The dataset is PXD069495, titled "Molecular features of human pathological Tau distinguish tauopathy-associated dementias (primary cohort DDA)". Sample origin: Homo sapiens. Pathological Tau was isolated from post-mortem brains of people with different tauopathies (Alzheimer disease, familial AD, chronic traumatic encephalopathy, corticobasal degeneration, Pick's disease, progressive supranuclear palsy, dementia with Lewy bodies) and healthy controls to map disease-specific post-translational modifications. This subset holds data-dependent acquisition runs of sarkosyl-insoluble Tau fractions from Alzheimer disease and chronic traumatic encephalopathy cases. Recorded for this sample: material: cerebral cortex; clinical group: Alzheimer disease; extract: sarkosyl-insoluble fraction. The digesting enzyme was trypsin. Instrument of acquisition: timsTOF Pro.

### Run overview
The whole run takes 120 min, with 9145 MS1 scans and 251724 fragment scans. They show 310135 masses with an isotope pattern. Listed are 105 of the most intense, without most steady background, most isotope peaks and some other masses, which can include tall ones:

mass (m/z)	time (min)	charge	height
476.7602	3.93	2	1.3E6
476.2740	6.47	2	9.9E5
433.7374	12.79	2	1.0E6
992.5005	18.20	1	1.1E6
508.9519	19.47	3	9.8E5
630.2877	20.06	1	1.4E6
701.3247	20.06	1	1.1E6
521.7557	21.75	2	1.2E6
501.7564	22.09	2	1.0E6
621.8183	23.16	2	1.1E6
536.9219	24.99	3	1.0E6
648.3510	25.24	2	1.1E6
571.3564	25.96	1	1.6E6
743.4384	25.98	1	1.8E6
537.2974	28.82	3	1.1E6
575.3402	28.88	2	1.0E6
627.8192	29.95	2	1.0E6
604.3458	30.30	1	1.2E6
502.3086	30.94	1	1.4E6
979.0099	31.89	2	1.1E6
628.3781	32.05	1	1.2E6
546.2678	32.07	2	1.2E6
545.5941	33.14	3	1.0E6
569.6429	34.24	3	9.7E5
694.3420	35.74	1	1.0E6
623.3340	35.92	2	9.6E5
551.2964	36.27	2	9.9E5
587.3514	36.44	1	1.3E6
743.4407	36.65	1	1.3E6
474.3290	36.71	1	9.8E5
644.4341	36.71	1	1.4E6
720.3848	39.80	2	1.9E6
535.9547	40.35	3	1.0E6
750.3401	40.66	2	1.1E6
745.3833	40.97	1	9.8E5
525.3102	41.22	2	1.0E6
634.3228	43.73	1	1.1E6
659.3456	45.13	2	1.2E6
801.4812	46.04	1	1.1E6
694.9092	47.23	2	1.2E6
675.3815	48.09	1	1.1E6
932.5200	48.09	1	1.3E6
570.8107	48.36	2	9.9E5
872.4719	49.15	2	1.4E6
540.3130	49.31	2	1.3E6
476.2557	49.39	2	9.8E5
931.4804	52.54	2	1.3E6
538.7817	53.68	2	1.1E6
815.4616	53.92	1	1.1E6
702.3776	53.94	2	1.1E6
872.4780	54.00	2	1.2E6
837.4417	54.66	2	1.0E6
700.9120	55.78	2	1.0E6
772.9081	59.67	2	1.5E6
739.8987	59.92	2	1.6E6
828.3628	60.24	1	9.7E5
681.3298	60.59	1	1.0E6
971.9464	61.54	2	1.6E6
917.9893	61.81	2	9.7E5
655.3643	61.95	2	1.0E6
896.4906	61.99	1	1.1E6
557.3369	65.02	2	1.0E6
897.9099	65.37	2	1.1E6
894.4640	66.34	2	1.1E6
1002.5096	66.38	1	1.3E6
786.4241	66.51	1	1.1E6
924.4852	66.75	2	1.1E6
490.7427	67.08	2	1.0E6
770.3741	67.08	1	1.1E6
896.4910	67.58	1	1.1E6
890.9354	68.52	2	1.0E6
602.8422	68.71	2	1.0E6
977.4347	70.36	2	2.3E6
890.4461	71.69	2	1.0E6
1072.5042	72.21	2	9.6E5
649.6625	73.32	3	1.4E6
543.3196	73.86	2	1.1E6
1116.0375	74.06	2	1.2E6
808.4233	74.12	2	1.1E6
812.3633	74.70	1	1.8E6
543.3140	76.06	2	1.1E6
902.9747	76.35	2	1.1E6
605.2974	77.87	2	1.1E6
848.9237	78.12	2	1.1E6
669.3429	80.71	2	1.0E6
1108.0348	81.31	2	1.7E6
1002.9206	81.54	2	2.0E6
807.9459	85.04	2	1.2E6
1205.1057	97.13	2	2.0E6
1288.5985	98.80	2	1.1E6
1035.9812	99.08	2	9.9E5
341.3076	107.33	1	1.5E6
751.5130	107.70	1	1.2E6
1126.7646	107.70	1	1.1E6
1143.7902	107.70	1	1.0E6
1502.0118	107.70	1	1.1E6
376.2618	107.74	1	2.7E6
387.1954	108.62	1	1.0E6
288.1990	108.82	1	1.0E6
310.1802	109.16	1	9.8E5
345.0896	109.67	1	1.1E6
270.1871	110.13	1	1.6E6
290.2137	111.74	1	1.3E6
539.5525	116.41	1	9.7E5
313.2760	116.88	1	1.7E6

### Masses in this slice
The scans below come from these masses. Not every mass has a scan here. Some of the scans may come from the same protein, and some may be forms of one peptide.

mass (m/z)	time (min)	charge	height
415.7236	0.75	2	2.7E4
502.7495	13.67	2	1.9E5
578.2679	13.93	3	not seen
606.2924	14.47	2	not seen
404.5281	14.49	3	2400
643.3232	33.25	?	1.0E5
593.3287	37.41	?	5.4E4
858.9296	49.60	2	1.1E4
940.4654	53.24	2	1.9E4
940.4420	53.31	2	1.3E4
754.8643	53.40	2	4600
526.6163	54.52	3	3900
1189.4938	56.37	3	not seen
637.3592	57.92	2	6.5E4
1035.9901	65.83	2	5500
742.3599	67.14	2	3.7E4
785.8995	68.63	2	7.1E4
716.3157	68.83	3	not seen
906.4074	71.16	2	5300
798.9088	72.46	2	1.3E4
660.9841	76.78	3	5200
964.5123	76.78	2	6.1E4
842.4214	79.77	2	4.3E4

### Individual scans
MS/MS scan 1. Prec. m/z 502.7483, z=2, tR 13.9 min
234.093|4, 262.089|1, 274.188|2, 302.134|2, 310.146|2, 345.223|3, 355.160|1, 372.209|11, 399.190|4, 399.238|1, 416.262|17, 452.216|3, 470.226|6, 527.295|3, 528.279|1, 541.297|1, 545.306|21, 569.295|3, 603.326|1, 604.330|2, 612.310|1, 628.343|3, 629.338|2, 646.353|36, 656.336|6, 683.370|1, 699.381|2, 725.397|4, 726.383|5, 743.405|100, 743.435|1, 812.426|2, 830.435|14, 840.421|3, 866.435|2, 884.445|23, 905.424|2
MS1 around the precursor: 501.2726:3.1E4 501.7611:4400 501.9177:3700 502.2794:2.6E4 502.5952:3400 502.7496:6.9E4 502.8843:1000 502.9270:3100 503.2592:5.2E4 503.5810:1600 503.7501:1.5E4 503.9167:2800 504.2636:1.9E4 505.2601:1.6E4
Peptide: C(pam)SPTEAAVR [confident, 99%]
Peak assignments: y2 +VR (274.188); y3 +A (345.223); y4 +A (416.262); y5 +E (545.306); y6 +T (646.353); y7 +P (743.405); y7++ (372.209); y8 +S (830.435); b2 +C(pam)S (262.089); y4-NH3 (399.238); y5-H2O (527.295); y5-NH3 (528.279); y6-H2O (628.343); y7-H2O (725.397); y7-NH3 (726.383); y8-H2O (812.426); a2 (234.093); internal TEA (302.134); internal PTEA (399.190); internal PTEAA (470.226); internal PTEAAV (569.295)

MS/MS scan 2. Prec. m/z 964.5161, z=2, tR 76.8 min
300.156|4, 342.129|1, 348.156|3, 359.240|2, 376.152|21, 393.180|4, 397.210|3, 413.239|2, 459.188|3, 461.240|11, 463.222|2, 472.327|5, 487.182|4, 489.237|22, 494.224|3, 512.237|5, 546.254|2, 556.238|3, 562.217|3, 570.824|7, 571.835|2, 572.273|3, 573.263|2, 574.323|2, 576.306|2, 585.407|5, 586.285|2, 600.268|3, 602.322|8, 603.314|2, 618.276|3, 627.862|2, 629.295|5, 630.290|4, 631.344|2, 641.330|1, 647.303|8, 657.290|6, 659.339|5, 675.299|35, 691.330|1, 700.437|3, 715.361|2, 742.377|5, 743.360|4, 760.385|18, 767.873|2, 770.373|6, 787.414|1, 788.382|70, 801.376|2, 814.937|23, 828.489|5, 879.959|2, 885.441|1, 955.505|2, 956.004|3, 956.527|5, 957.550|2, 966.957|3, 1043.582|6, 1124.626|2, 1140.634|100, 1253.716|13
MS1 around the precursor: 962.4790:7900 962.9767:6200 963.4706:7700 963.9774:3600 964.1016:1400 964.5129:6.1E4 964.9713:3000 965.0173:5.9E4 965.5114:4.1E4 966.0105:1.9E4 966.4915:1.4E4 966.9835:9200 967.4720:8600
Peptide: LGEPDYIPSQQDILLAR [confident, 99%]
Peak assignments: y3 +LAR (359.240); y4 +L (472.327); y5 +I (585.407); y6 +D (700.437); y7 +Q (828.489); y9 +SQ (1043.582); y10 +P (1140.634); y10++ (570.824); y11 +I (1253.716); y14++ +PDY (814.937); b3 +LGE (300.156); b4 +P (397.210); b5 +D (512.237); b6 +Y (675.299); b7 +I (788.382); b8 +P (885.441); b5-H2O (494.224); b6-H2O (657.290); b7-H2O (770.373); a6 (647.303); a7 (760.385); parent-H2O++ (955.505); parent-NH3++ (956.004); internal EPD (342.129); internal PDY (376.152); internal YIPS (461.240); internal PDYI (489.237); internal PSQQD (556.238); internal PDYIP (586.285)

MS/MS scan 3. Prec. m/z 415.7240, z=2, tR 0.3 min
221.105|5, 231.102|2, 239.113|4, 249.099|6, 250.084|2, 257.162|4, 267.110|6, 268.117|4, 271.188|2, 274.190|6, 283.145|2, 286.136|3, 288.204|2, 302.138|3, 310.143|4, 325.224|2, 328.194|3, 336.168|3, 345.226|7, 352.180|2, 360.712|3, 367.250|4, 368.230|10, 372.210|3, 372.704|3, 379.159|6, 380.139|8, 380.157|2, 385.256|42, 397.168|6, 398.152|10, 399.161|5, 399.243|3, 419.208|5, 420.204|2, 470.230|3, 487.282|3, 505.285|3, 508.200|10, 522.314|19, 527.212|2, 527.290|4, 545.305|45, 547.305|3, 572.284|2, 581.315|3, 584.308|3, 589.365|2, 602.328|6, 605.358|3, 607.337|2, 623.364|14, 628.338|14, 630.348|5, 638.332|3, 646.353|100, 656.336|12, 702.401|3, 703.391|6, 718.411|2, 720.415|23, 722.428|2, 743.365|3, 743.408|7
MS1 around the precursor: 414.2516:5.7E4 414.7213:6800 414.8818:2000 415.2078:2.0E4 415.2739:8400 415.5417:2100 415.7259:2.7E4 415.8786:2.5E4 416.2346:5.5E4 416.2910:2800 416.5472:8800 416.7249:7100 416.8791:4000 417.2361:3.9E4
Compared with scan 1, the neutral mass is about 174.05 Da lighter. Recurring here: scan 1's y2, y3, y5, y6, y7 and y7++.
Peptide: SPTEAAVR [confident, 99%]
Peak assignments: y2 +VR (274.190); y3 +A (345.226); y5 +EA (545.305); y6 +T (646.353); y7 +P (743.408); y7++ (372.210); b3 +SPT (286.136); b7 (656.336); y2-NH3 (257.162); y3-NH3 (328.194); y5-H2O (527.290); y6-H2O (628.338); b4-H2O (397.168); internal TEA (302.138); internal PTEAA (470.230)

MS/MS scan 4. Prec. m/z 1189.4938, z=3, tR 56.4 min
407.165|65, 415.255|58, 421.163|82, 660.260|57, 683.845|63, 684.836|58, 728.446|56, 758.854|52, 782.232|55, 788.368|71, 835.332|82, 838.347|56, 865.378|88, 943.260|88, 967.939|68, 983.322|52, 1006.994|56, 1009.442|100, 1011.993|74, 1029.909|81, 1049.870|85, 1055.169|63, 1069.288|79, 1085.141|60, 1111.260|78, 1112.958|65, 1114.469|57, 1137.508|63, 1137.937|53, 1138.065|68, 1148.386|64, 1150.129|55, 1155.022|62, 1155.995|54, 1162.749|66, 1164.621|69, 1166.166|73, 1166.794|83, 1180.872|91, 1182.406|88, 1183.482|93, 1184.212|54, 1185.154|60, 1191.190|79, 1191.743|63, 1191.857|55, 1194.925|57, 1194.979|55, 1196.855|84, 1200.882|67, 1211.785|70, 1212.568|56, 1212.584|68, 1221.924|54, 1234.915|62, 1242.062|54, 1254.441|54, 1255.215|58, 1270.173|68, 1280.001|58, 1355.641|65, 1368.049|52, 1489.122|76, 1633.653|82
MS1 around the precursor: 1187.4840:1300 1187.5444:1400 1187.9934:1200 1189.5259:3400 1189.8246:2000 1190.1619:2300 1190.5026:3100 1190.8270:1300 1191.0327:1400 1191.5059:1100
Peptide: C(pam)QC(pam)DELC(pam)SYYQSC(pam)C(pam)TDYTAEC(pam)KPQVTR [tentative, 60%]
Peak assignments: y6 (728.446); y11++ (683.845); y16++ (1009.442); y18++ +YQ (1155.022); parent-H2O+++ (1183.482)

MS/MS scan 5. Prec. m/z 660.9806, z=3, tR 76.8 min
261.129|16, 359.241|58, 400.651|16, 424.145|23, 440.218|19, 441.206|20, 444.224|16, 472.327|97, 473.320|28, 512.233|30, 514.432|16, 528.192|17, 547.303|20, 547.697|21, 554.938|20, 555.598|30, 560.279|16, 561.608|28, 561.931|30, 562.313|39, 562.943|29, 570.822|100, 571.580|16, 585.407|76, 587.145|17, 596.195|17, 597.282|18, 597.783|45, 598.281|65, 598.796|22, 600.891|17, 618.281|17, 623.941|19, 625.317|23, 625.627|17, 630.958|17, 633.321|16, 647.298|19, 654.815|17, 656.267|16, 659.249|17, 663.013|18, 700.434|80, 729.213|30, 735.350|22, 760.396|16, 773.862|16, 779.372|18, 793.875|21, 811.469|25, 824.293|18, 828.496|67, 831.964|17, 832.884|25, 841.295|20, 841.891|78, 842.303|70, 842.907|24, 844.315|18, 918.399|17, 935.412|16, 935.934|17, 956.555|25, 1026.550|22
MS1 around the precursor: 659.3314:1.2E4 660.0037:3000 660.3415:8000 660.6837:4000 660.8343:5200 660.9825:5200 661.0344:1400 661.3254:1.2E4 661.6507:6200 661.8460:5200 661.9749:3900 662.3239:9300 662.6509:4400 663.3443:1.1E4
Peptide: unidentified

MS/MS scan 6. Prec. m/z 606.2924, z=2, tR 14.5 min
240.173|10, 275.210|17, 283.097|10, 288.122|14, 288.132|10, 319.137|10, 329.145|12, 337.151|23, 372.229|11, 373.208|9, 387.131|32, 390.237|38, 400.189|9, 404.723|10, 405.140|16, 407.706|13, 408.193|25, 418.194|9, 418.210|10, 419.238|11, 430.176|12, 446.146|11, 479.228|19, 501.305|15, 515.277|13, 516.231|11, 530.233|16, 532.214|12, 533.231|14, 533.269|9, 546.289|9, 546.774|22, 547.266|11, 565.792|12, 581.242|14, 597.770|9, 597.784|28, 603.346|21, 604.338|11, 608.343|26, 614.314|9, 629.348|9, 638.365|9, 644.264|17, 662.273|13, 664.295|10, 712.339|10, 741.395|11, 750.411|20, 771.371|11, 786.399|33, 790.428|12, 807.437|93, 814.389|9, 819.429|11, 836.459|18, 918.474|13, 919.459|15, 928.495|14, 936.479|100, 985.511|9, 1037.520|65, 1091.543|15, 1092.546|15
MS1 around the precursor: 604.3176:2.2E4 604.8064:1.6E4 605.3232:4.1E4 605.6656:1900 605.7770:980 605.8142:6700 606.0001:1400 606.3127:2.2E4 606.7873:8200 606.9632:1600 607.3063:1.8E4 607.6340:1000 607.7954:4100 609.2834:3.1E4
Peptide: C(pam)TEGFNVDKK [confident, 99%]
Peak assignments: y2 +KK (275.210); y3 +D (390.237); y5 +NV (603.346); y6 +F (750.411); y7 +G (807.437); y8 +E (936.479); y9 +T (1037.520); b3 +C(pam)TE (405.140); b9++ (533.231); y3-H2O (372.229); y3-NH3 (373.208); y8-H2O (918.474); y8-NH3 (919.459); b3-H2O (387.131); parent-NH3++ (597.770); internal GFN (319.137); internal NVD (329.145); internal GFNV (418.210)

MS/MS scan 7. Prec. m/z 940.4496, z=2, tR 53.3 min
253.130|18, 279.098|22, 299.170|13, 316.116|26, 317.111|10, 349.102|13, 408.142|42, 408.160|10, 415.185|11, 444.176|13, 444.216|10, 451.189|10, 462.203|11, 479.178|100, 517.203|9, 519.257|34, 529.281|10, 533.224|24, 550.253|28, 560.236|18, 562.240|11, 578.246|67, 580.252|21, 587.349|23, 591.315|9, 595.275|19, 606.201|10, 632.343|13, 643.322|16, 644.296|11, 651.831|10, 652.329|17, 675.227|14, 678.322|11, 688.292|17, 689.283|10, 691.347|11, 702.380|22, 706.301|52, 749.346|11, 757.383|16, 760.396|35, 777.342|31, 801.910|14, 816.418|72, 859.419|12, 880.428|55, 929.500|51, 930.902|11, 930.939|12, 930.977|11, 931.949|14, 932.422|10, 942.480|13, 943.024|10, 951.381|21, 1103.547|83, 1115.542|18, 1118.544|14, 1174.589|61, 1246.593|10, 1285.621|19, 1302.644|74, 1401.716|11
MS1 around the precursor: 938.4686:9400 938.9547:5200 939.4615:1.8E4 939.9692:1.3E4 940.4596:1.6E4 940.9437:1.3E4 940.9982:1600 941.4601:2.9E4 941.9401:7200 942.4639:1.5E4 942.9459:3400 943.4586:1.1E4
Peptide: YDEAVQAC(pam)LNDGAQIAK [confident, 99%]
Peak assignments: y6 (587.349); y7 +D (702.380); y8 +N (816.418); y9 +L (929.500); y10 +C(pam) (1103.547); y11 +A (1174.589); y12 +Q (1302.644); y12++ (651.831); y13 +V (1401.716); b2 +YD (279.098); b3 +E (408.142); b4 +A (479.178); b5 +V (578.246); b6 +Q (706.301); b7 +A (777.342); b8 +C(pam) (951.381); y12-NH3 (1285.621); y12-NH3++ (643.322); b5-H2O (560.236); b6-H2O (688.292); b6-NH3 (689.283); a5 (550.253); a7 (749.346); parent-NH3++ (931.949); internal AVQ (299.170); internal DEA (316.116); internal DEAV (415.185)

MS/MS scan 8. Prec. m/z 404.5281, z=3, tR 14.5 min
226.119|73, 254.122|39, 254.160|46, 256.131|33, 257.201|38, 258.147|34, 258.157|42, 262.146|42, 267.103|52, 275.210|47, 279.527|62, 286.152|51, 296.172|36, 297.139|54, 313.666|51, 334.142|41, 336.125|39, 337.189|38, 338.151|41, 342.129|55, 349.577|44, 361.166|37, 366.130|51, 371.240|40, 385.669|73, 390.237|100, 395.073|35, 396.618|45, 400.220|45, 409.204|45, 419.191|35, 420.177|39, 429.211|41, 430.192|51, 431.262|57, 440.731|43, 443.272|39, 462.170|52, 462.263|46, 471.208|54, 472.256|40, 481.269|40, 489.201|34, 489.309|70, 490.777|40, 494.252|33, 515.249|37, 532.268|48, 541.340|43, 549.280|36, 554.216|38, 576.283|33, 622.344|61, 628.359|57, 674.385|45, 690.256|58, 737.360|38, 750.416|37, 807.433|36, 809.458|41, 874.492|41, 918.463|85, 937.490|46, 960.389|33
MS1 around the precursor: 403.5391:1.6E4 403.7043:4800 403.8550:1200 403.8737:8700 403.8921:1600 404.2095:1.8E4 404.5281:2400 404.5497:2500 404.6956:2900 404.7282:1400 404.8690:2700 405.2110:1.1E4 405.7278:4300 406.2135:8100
The same neutral mass as scan 6, in a different charge state and at about the same time. Recurring here: scan 6's y2, y3, y6 and y7.
Peptide: C(pam)TEGFNVDKK [fairly confident, 90%]
Peak assignments: y2 +KK (275.210); y3 +D (390.237); y4 +V (489.309); y6 +FN (750.416); y7 +G (807.433); b4 (462.170); y2-H2O (257.201); y8-H2O (918.463)

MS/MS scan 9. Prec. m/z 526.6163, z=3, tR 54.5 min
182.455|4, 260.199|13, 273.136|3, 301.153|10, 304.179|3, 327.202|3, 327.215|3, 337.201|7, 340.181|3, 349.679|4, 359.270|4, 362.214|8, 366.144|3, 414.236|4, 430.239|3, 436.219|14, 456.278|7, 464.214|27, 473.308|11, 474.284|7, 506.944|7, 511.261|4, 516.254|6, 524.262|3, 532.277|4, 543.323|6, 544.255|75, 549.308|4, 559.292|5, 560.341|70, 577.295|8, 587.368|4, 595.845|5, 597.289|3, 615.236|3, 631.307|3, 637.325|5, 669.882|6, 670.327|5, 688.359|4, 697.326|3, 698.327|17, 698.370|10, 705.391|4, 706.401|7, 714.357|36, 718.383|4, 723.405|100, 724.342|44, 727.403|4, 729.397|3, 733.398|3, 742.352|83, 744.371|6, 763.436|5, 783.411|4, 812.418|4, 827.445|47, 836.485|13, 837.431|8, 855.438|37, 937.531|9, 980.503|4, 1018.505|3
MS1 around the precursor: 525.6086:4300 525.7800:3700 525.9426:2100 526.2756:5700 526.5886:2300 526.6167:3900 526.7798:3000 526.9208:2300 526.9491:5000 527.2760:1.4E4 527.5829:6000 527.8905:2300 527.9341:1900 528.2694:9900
Peptide: (pyro)-EEFRPTIYSNVIK [leaning, 70%]
Peak assignments: y2 +IK (260.199); y3 +V (359.270); y4 +N (473.308); y5 +S (560.341); y6 +Y (723.405); y7 +I (836.485); y8 +T (937.531); y10++ +RP (595.845); b4 (544.255); b6 +PT (742.352); b7 +I (855.438); b8 +Y (1018.505); y4-NH3 (456.278); y5-NH3 (543.323); y6-H2O (705.391); b6-H2O (724.342); b7-H2O (837.431); a4 (516.254); a6 (714.357); a7 (827.445); internal SNV (301.153); internal FR (304.179); internal NVI (327.202); internal SNVI (414.236); internal YSNV (464.214)

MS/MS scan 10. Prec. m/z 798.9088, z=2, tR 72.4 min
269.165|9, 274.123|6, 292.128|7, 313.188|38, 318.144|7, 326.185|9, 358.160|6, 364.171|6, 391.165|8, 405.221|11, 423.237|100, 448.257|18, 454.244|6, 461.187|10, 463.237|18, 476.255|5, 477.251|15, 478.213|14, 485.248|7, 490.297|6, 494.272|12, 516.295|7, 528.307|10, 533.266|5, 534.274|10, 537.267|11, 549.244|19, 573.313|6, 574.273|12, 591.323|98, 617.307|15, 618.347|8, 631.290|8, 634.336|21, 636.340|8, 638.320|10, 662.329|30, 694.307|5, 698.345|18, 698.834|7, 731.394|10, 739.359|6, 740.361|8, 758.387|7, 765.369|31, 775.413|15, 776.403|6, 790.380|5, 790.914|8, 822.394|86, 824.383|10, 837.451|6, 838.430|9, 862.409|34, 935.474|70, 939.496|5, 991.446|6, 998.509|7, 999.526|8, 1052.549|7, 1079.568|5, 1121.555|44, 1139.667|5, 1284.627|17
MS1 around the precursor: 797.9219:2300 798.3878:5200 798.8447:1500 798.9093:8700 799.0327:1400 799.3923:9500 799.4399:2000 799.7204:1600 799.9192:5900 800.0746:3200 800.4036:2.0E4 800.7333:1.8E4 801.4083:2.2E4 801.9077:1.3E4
Peptide: IAQYWLGC(pam)PAPGHL [confident, 99%]
Peak assignments: y2 +HL (269.165); y3 +G (326.185); y4 +P (423.237); y5 +A (494.272); y6 +P (591.323); y7 +C(pam) (765.369); y8 +G (822.394); y9 +L (935.474); y10 +W (1121.555); y11 +Y (1284.627); b3 +IAQ (313.188); b4 +Y (476.255); b5 +W (662.329); b6 +L (775.413); y4-H2O (405.221); b6-NH3 (758.387); a4 (448.257); a5 (634.336); parent-NH3++ (790.380); internal QY (292.128); internal YWL (463.237); internal AQYW (549.244)

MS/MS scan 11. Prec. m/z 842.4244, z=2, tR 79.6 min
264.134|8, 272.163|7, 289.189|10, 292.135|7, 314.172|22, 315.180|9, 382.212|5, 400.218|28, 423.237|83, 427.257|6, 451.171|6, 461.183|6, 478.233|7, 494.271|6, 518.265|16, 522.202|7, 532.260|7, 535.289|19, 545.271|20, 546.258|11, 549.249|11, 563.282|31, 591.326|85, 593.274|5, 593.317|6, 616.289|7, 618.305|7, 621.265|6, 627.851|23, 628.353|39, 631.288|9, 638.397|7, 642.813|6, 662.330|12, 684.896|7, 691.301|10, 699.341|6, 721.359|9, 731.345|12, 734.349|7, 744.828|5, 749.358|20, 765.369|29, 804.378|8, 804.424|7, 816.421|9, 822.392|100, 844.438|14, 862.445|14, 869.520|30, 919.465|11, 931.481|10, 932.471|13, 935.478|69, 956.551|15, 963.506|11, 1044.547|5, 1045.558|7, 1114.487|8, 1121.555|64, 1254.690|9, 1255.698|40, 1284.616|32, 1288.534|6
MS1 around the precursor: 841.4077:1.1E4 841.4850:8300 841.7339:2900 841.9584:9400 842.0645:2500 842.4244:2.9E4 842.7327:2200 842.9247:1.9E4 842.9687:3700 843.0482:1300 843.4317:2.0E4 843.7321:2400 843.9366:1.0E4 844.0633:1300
Compared with scan 10, this peptide measures about 87.03 Da heavier. Shared peaks include that scan's y4, y5, y6, y7, y8, y9, y10 and y11. Moved by the same mass: that scan's b3 to 400.218 (b4 here), b4 to 563.282 (b5 here), b5 to 749.358 (b6 here), b6 to 862.445 (b7 here).
Peptide: SIAQYWLGC(pam)PAPGHL [confident, 99%]
Peak assignments: y4 (423.237); y5 +A (494.271); y6 +P (591.326); y7 +C(pam) (765.369); y8 +G (822.392); y9 +L (935.478); y10 +W (1121.555); y11 +Y (1284.616); y11++ (642.813); b3 +SIA (272.163); b4 +Q (400.218); b5 +Y (563.282); b6 +W (749.358); b7 +L (862.445); b8 +G (919.465); b4-H2O (382.212); b5-H2O (545.271); b5-NH3 (546.258); b6-H2O (731.345); b7-H2O (844.438); a5 (535.289)

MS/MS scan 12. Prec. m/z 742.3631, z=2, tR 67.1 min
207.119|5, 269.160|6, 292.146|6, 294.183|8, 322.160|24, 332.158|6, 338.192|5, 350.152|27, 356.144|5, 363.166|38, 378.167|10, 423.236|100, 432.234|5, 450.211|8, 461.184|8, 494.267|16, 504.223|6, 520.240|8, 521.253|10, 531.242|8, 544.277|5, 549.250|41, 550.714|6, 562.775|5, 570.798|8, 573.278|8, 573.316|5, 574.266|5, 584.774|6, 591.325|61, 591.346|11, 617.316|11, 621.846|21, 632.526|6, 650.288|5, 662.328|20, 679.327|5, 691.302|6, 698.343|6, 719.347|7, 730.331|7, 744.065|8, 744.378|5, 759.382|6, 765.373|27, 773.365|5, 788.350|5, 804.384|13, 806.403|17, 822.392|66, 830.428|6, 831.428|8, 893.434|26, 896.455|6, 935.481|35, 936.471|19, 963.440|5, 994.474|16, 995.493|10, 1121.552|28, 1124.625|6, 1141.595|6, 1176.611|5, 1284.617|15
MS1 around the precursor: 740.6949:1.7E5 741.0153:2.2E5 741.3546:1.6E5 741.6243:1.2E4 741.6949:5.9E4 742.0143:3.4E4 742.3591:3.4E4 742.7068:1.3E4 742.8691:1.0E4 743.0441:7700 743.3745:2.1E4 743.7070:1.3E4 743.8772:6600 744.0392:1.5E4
Against scan 10, this peptide measures about 113.09 Da lighter. Shared peaks include scan 10's y4, y5, y6, y7, y8, y9, y10 and y11. Shifted by that mass: scan 10's b4 to 363.166 (b3 here), b5 to 549.250 (b4 here), b6 to 662.328 (b5 here).
Peptide: AQYWLGC(pam)PAPGHL [confident, 99%]
Peak assignments: y2 +HL (269.160); y4 +PG (423.236); y5 +A (494.267); y6 +P (591.325); y7 +C(pam) (765.373); y8 +G (822.392); y9 +L (935.481); y10 +W (1121.552); y11 +Y (1284.617); b3 +AQY (363.166); b4 +W (549.250); b5 +L (662.328); b6 +G (719.347); b4-H2O (531.242); a4 (521.253); internal YW (350.152)

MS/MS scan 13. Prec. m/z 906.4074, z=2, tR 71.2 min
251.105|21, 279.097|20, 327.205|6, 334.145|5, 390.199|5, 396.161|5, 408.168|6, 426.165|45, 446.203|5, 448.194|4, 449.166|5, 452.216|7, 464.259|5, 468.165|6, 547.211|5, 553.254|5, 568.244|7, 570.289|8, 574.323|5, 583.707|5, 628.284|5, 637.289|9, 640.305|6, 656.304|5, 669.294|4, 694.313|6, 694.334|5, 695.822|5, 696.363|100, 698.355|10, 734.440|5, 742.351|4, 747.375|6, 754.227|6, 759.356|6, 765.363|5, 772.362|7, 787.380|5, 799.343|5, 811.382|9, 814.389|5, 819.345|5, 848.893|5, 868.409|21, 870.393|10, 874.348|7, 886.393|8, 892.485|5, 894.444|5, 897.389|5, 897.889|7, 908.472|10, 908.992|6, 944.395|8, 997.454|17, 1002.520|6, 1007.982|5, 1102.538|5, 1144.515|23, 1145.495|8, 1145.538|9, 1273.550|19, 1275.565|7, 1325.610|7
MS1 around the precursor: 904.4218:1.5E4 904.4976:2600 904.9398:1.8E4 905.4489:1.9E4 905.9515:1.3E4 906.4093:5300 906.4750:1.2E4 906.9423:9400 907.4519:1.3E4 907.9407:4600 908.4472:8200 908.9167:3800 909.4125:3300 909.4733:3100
Peptide: DYFLEFEGDPHC(pam)LR [confident, 99%]
Peak assignments: y5 (696.363); y6 +D (811.382); y7 +G (868.409); y8 +E (997.454); y9 +F (1144.515); y10 +E (1273.550); y10++ (637.289); y13++ +YFL (848.893); b2 +DY (279.097); b3 +F (426.165); b7 (944.395); b13++ (819.345); y10-H2O++ (628.284); a2 (251.105); parent-H2O++ (897.389); parent-NH3++ (897.889); internal FLE (390.199); internal FEGD (449.166)

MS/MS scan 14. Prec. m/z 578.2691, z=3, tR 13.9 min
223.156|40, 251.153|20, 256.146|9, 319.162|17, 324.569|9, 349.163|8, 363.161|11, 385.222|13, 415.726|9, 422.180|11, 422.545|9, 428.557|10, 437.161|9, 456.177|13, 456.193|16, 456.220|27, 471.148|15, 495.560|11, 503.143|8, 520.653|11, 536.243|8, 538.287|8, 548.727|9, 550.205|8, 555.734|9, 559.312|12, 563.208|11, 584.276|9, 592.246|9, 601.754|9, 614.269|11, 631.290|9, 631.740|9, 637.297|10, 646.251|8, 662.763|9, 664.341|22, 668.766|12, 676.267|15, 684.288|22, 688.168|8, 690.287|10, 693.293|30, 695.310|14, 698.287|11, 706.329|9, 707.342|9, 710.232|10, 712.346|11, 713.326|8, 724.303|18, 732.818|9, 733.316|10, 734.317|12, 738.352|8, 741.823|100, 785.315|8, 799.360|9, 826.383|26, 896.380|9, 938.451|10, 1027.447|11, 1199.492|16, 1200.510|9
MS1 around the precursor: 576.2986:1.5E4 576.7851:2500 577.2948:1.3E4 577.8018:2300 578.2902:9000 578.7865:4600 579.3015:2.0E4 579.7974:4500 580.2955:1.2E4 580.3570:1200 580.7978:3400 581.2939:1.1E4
Peptide: HIPWGDNSNQQHGDK [confident, 99%]
Peak assignments: y3 +GDK (319.162); y4 +H (456.220); y5 +Q (584.276); y6 +Q (712.346); y7 +N (826.383); y9 +NS (1027.447); y11 +GD (1199.492); y12++ +W (693.293); y13++ +P (741.823); b2 +HI (251.153); b6 (706.329); y6-NH3 (695.310); y8-NH3 (896.380); y12-H2O++ (684.288); y13-H2O++ (732.818); y13-NH3++ (733.316); b14-NH3++ (785.315); a2 (223.156)

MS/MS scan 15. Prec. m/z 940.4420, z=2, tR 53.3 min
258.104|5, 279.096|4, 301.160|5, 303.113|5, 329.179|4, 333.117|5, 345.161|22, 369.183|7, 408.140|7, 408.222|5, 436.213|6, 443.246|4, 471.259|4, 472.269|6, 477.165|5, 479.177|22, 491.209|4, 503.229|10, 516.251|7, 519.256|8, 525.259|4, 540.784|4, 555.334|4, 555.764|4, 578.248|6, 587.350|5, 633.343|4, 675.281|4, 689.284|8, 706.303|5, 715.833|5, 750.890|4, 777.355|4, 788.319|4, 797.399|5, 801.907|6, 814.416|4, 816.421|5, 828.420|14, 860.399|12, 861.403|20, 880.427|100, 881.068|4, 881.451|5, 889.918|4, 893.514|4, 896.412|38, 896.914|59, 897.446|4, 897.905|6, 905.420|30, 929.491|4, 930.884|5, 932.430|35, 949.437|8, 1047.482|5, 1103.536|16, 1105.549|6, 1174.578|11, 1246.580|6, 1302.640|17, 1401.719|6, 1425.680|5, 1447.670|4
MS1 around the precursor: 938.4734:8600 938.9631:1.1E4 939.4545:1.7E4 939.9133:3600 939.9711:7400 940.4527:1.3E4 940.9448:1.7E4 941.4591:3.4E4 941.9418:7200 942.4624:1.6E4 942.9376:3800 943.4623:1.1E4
Same precursor as scan 7 and at about the same time. The peaks in common include that scan's b7, y6, y8, y9, y10, y11, y12 and y13.
Peptide: YDEAVQAC(pam)LNDGAQIAK [confident, 99%]
Peak assignments: y6 (587.350); y8 +ND (816.421); y9 +L (929.491); y10 +C(pam) (1103.536); y11 +A (1174.578); y12 +Q (1302.640); y13 +V (1401.719); b2 +YD (279.096); b3 +E (408.140); b4 +A (479.177); b5 +V (578.248); b6 +Q (706.303); b7 +A (777.355); b6-NH3 (689.284)

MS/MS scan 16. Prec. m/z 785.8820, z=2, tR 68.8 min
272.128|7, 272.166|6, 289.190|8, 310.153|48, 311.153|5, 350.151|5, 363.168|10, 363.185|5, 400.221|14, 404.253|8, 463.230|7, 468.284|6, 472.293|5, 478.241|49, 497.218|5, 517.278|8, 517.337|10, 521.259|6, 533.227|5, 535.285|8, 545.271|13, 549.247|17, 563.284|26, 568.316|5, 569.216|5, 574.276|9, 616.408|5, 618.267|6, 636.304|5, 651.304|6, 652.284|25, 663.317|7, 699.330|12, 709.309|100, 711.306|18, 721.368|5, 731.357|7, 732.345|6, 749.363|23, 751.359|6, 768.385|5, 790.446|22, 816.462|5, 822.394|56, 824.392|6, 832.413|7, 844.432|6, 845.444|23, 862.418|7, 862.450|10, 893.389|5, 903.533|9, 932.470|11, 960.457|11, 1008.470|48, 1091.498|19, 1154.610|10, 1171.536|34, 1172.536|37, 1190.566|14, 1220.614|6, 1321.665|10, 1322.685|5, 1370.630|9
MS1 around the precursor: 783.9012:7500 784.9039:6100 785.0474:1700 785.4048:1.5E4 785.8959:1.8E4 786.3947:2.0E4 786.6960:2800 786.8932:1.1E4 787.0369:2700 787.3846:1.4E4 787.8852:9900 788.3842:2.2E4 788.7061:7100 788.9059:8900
Relative to scan 11, this peptide measures about 113.08 Da lighter. The peaks in common include that scan's b4, b5, b6 and b7. Moved by the same mass: scan 11's y4 to 310.153 (y3 here), y6 to 478.241 (y5 here), y7 to 652.284 (y6 here), y8 to 709.309 (y7 here), y9 to 822.394 (y8 here).
Peptide: SIAQYWLGC(pam)PAPGH [confident, 99%]
Peak assignments: y3 +PGH (310.153); y5 +PA (478.241); y6 +C(pam) (652.284); y7 +G (709.309); y8 +L (822.394); y9 +W (1008.470); y10 +Y (1171.536); y12 +AQ (1370.630); b4 (400.221); b5 +Y (563.284); b6 +W (749.363); b7 +L (862.450); b10 +GC(pam)P (1190.566); b5-H2O (545.271); b6-H2O (731.357); b6-NH3 (732.345); b7-H2O (844.432); a5 (535.285); a6 (721.368); internal YW (350.151); internal AQY (363.168); internal AQYW (549.247); y10 M+1 (1172.536)

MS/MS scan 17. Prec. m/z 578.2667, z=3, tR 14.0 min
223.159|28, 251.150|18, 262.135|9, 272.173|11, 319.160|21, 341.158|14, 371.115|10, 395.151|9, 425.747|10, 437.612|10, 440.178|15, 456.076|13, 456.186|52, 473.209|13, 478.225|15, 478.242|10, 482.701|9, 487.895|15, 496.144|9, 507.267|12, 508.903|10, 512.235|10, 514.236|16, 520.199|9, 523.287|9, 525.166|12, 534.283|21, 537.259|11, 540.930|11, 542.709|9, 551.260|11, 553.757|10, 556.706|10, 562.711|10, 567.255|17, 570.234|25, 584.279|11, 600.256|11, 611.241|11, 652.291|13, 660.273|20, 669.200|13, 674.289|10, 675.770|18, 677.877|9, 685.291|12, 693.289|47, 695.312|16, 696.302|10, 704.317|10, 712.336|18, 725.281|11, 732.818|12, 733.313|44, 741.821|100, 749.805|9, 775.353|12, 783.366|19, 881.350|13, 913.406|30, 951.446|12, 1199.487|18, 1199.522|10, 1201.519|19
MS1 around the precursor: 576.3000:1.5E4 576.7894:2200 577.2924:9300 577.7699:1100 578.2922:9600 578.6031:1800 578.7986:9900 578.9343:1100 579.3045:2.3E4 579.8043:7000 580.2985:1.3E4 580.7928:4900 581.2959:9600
Same precursor as scan 14 and at about the same time. Recurring here: scan 14's b2, y3, y5, y6, y11, y12++ and y13++.
Peptide: HIPWGDNSNQQHGDK [confident, 99%]
Peak assignments: y2 +DK (262.135); y3 +G (319.160); y5 +QH (584.279); y6 +Q (712.336); y8 +SN (913.406); y9++ +N (514.236); y11 +GD (1199.487); y11++ (600.256); y12++ +W (693.289); y13++ +P (741.821); b2 +HI (251.150); b4 +PW (534.283); y5-NH3 (567.255); y6-NH3 (695.312); y13-H2O++ (732.818); y13-NH3++ (733.313); a2 (223.159); internal PWG (341.158); internal PWGD (456.186); internal PWGDN (570.234)

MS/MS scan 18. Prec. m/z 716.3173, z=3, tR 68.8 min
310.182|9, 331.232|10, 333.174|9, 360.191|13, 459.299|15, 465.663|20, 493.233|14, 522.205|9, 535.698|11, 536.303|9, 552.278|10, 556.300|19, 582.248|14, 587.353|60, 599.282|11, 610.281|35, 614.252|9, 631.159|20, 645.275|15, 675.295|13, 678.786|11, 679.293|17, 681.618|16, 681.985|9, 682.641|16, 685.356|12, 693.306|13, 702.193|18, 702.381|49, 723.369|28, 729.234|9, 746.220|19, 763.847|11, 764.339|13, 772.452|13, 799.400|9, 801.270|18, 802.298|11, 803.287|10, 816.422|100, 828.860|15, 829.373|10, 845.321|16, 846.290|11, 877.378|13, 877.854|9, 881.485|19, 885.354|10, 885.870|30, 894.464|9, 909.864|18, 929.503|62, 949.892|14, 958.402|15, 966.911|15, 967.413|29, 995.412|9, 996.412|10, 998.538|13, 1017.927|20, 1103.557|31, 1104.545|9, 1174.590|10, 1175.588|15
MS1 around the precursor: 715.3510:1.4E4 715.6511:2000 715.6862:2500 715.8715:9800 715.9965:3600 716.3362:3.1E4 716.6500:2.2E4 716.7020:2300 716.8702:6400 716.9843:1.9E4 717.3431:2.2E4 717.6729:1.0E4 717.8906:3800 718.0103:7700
Relative to scan 7, this peptide measures about 267.05 Da heavier. Recurring here: that scan's y6, y7, y8, y9, y10 and y11. Shifted by that mass: scan 7's b4 to 746.220 (b6 here).
Peptide: LTYDEAVQAC(pam)LNDGAQIAK with an iron(III) ion in place of three protons (+52.911 Da) (unlocalised) [fairly confident, 90%]
Peak assignments: y3 +IAK (331.232); y4 +Q (459.299); y6 +GA (587.353); y7 +D (702.381); y8 +N (816.422); y9 +L (929.503); y10 +C(pam) (1103.557); y10++ (552.278); y11 +A (1174.590); y16++ (885.354); y17++ +Y (966.911); b4 (493.233); b6 +E(fe)A (746.220); y7-NH3 (685.356); y8-NH3 (799.400); y17-NH3++ (958.402); b3-H2O (360.191); y17++ M+1 (967.413)

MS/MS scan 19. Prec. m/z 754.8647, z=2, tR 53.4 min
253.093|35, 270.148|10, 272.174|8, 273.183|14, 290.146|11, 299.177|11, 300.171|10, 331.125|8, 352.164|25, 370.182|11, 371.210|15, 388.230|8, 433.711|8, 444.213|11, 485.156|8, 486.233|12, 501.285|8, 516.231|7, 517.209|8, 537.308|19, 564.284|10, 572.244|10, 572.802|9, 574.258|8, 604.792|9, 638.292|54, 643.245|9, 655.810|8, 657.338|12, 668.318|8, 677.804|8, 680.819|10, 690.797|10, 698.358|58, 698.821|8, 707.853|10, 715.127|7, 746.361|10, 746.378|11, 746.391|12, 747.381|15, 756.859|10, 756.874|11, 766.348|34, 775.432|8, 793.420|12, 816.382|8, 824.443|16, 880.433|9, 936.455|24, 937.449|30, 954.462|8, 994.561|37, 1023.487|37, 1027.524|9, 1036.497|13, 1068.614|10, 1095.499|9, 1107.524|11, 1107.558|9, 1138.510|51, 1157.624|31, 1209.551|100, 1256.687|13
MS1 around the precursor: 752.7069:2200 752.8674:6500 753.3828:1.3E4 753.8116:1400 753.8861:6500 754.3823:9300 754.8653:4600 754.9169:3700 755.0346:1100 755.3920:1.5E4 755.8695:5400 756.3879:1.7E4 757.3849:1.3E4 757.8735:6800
Peptide: LWADSGIQNAYDR [confident, 99%]
Peak assignments: y2 +DR (290.146); y5 +NAY (638.292); y6 +Q (766.348); y8 +GI (936.455); y9 +S (1023.487); y10 +D (1138.510); y11 +A (1209.551); b2 +LW (300.171); b3 +A (371.210); b4 +D (486.233); a2 (272.174); internal ADSG (331.125)

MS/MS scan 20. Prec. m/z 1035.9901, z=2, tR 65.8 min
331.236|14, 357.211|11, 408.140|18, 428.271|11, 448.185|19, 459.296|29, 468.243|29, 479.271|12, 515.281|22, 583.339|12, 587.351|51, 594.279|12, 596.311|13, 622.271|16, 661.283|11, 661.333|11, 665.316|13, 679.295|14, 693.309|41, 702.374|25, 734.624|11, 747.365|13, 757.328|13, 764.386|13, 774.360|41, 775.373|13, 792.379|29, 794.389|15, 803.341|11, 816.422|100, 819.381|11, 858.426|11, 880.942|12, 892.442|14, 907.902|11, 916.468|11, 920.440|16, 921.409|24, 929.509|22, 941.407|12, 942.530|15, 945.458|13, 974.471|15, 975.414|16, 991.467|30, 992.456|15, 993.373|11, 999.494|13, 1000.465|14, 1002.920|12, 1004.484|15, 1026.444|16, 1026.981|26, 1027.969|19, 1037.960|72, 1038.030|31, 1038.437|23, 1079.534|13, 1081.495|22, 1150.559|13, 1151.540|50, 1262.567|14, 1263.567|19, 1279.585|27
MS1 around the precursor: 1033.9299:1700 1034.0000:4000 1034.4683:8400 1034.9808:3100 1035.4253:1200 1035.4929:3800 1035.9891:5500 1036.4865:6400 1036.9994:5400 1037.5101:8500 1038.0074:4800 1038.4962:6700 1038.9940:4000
Relative to scan 18, this peptide measures about 75.96 Da lighter. The peaks in common include that scan's y3, y4, y6, y7, y8 and y9.
Peptide: LTYDEAVQAC(triox)LNDGAQIAK [fairly confident, 90%]
Peak assignments: y3 +IAK (331.236); y4 +Q (459.296); y6 +GA (587.351); y7 +D (702.374); y8 +N (816.422); y9 +L (929.509); y11 +AC(triox) (1151.540); y12 +Q (1279.585); b5 (622.271); b6 +A (693.309); b7 +V (792.379); b8 +Q (920.440); b9 +A (991.467); y12-NH3 (1262.567); b7-H2O (774.360); a5 (594.279); a6 (665.316); a7 (764.386); a8 (892.442); parent-H2O++ (1026.981); internal YDE (408.140); y12-NH3 M+1 (1263.567)

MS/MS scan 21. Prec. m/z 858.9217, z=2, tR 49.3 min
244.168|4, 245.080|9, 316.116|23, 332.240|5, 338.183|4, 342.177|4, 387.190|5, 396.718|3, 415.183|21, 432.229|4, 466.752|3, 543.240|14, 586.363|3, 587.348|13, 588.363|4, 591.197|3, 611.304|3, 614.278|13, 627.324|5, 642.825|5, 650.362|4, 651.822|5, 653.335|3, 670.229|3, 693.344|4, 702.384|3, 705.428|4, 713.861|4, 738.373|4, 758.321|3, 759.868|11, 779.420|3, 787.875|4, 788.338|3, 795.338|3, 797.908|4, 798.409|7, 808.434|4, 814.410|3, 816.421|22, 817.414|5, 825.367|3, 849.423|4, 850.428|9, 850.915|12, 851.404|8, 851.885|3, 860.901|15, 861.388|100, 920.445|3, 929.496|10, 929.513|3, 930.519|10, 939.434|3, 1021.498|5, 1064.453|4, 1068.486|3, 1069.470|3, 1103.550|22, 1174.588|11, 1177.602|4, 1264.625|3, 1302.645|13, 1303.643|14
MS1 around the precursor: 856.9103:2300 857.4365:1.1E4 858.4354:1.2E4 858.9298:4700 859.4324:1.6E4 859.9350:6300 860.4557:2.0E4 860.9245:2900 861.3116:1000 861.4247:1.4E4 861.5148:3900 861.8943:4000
Against scan 15, the neutral mass is about 163.04 Da lighter. The peaks in common include scan 15's y6, y8, y10, y11 and y12.
Peptide: DEAVQAC(pam)LNDGAQIAK [confident, 99%]
Peak assignments: y6 (587.348); y7 +D (702.384); y8 +N (816.421); y9 +L (929.513); y10 +C(pam) (1103.550); y11 +A (1174.588); y12 +Q (1302.645); y12++ (651.822); b2 +DE (245.080); b3 +A (316.116); b4 +V (415.183); b5 +Q (543.240); b6 +A (614.278); b7 +C(pam) (788.338); y8-H2O (798.409); y12-H2O++ (642.825); a4 (387.190); y12 M+1 (1303.643)

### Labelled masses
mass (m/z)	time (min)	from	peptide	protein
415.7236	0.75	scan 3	SPTEAAVR	HAPLN1
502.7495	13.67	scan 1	C(pam)SPTEAAVR	HAPLN1
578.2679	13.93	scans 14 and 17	HIPWGDNSNQQHGDK	GNA13
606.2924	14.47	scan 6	C(pam)TEGFNVDKK	VTN
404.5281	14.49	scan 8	C(pam)TEGFNVDKK	VTN
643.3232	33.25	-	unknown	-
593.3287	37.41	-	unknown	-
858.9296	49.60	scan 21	DEAVQAC(pam)LNDGAQIAK	HAPLN1
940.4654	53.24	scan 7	YDEAVQAC(pam)LNDGAQIAK	HAPLN1
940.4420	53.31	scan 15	YDEAVQAC(pam)LNDGAQIAK	HAPLN1
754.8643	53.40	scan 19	LWADSGIQNAYDR	GNA13
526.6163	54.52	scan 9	(pyro)-EEFRPTIYSNVIK (uncertain)	GNA13, if the peptide is right
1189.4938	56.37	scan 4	C(pam)QC(pam)DELC(pam)SYYQSC(pam)C(pam)TDYTAEC(pam)KPQVTR (uncertain)	VTN, if the peptide is right
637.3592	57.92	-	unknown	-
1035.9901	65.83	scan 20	LTYDEAVQAC(triox)LNDGAQIAK	HAPLN1
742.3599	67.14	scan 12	AQYWLGC(pam)PAPGHL	VTN
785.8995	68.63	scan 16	SIAQYWLGC(pam)PAPGH	VTN
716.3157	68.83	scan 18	LTYDEAVQAC(pam)LNDGAQIAK plus an iron(III) ion in place of three protons (+52.911 Da), site not determined	HAPLN1
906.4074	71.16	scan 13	DYFLEFEGDPHC(pam)LR	GNA13
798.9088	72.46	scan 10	IAQYWLGC(pam)PAPGHL	VTN
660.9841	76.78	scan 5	unknown	-
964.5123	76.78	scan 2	LGEPDYIPSQQDILLAR	GNA13
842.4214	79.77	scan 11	SIAQYWLGC(pam)PAPGHL	VTN

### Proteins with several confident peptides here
- Scans 1, 3, 7, 15, 18, 20 and 21: 5 peptides of Hyaluronan and proteoglycan link protein 1 (HAPLN1, P10915). These scans cover residues 270-288 and 325-333 of its 354 residues.
- Scans 2, 13, 14, 17 and 19: 4 peptides of Guanine nucleotide-binding protein subunit alpha-13 (GNA13, Q14344). These scans cover residues 107-121, 152-164, 184-200 and 307-320 of its 377 residues. Scan 9 may belong here too.
- Scans 6, 8, 10, 11, 12 and 16: 5 peptides of Vitronectin (VTN, P04004). These scans cover residues 28-37 and 464-478 of its 478 residues. Scan 4 may belong here too.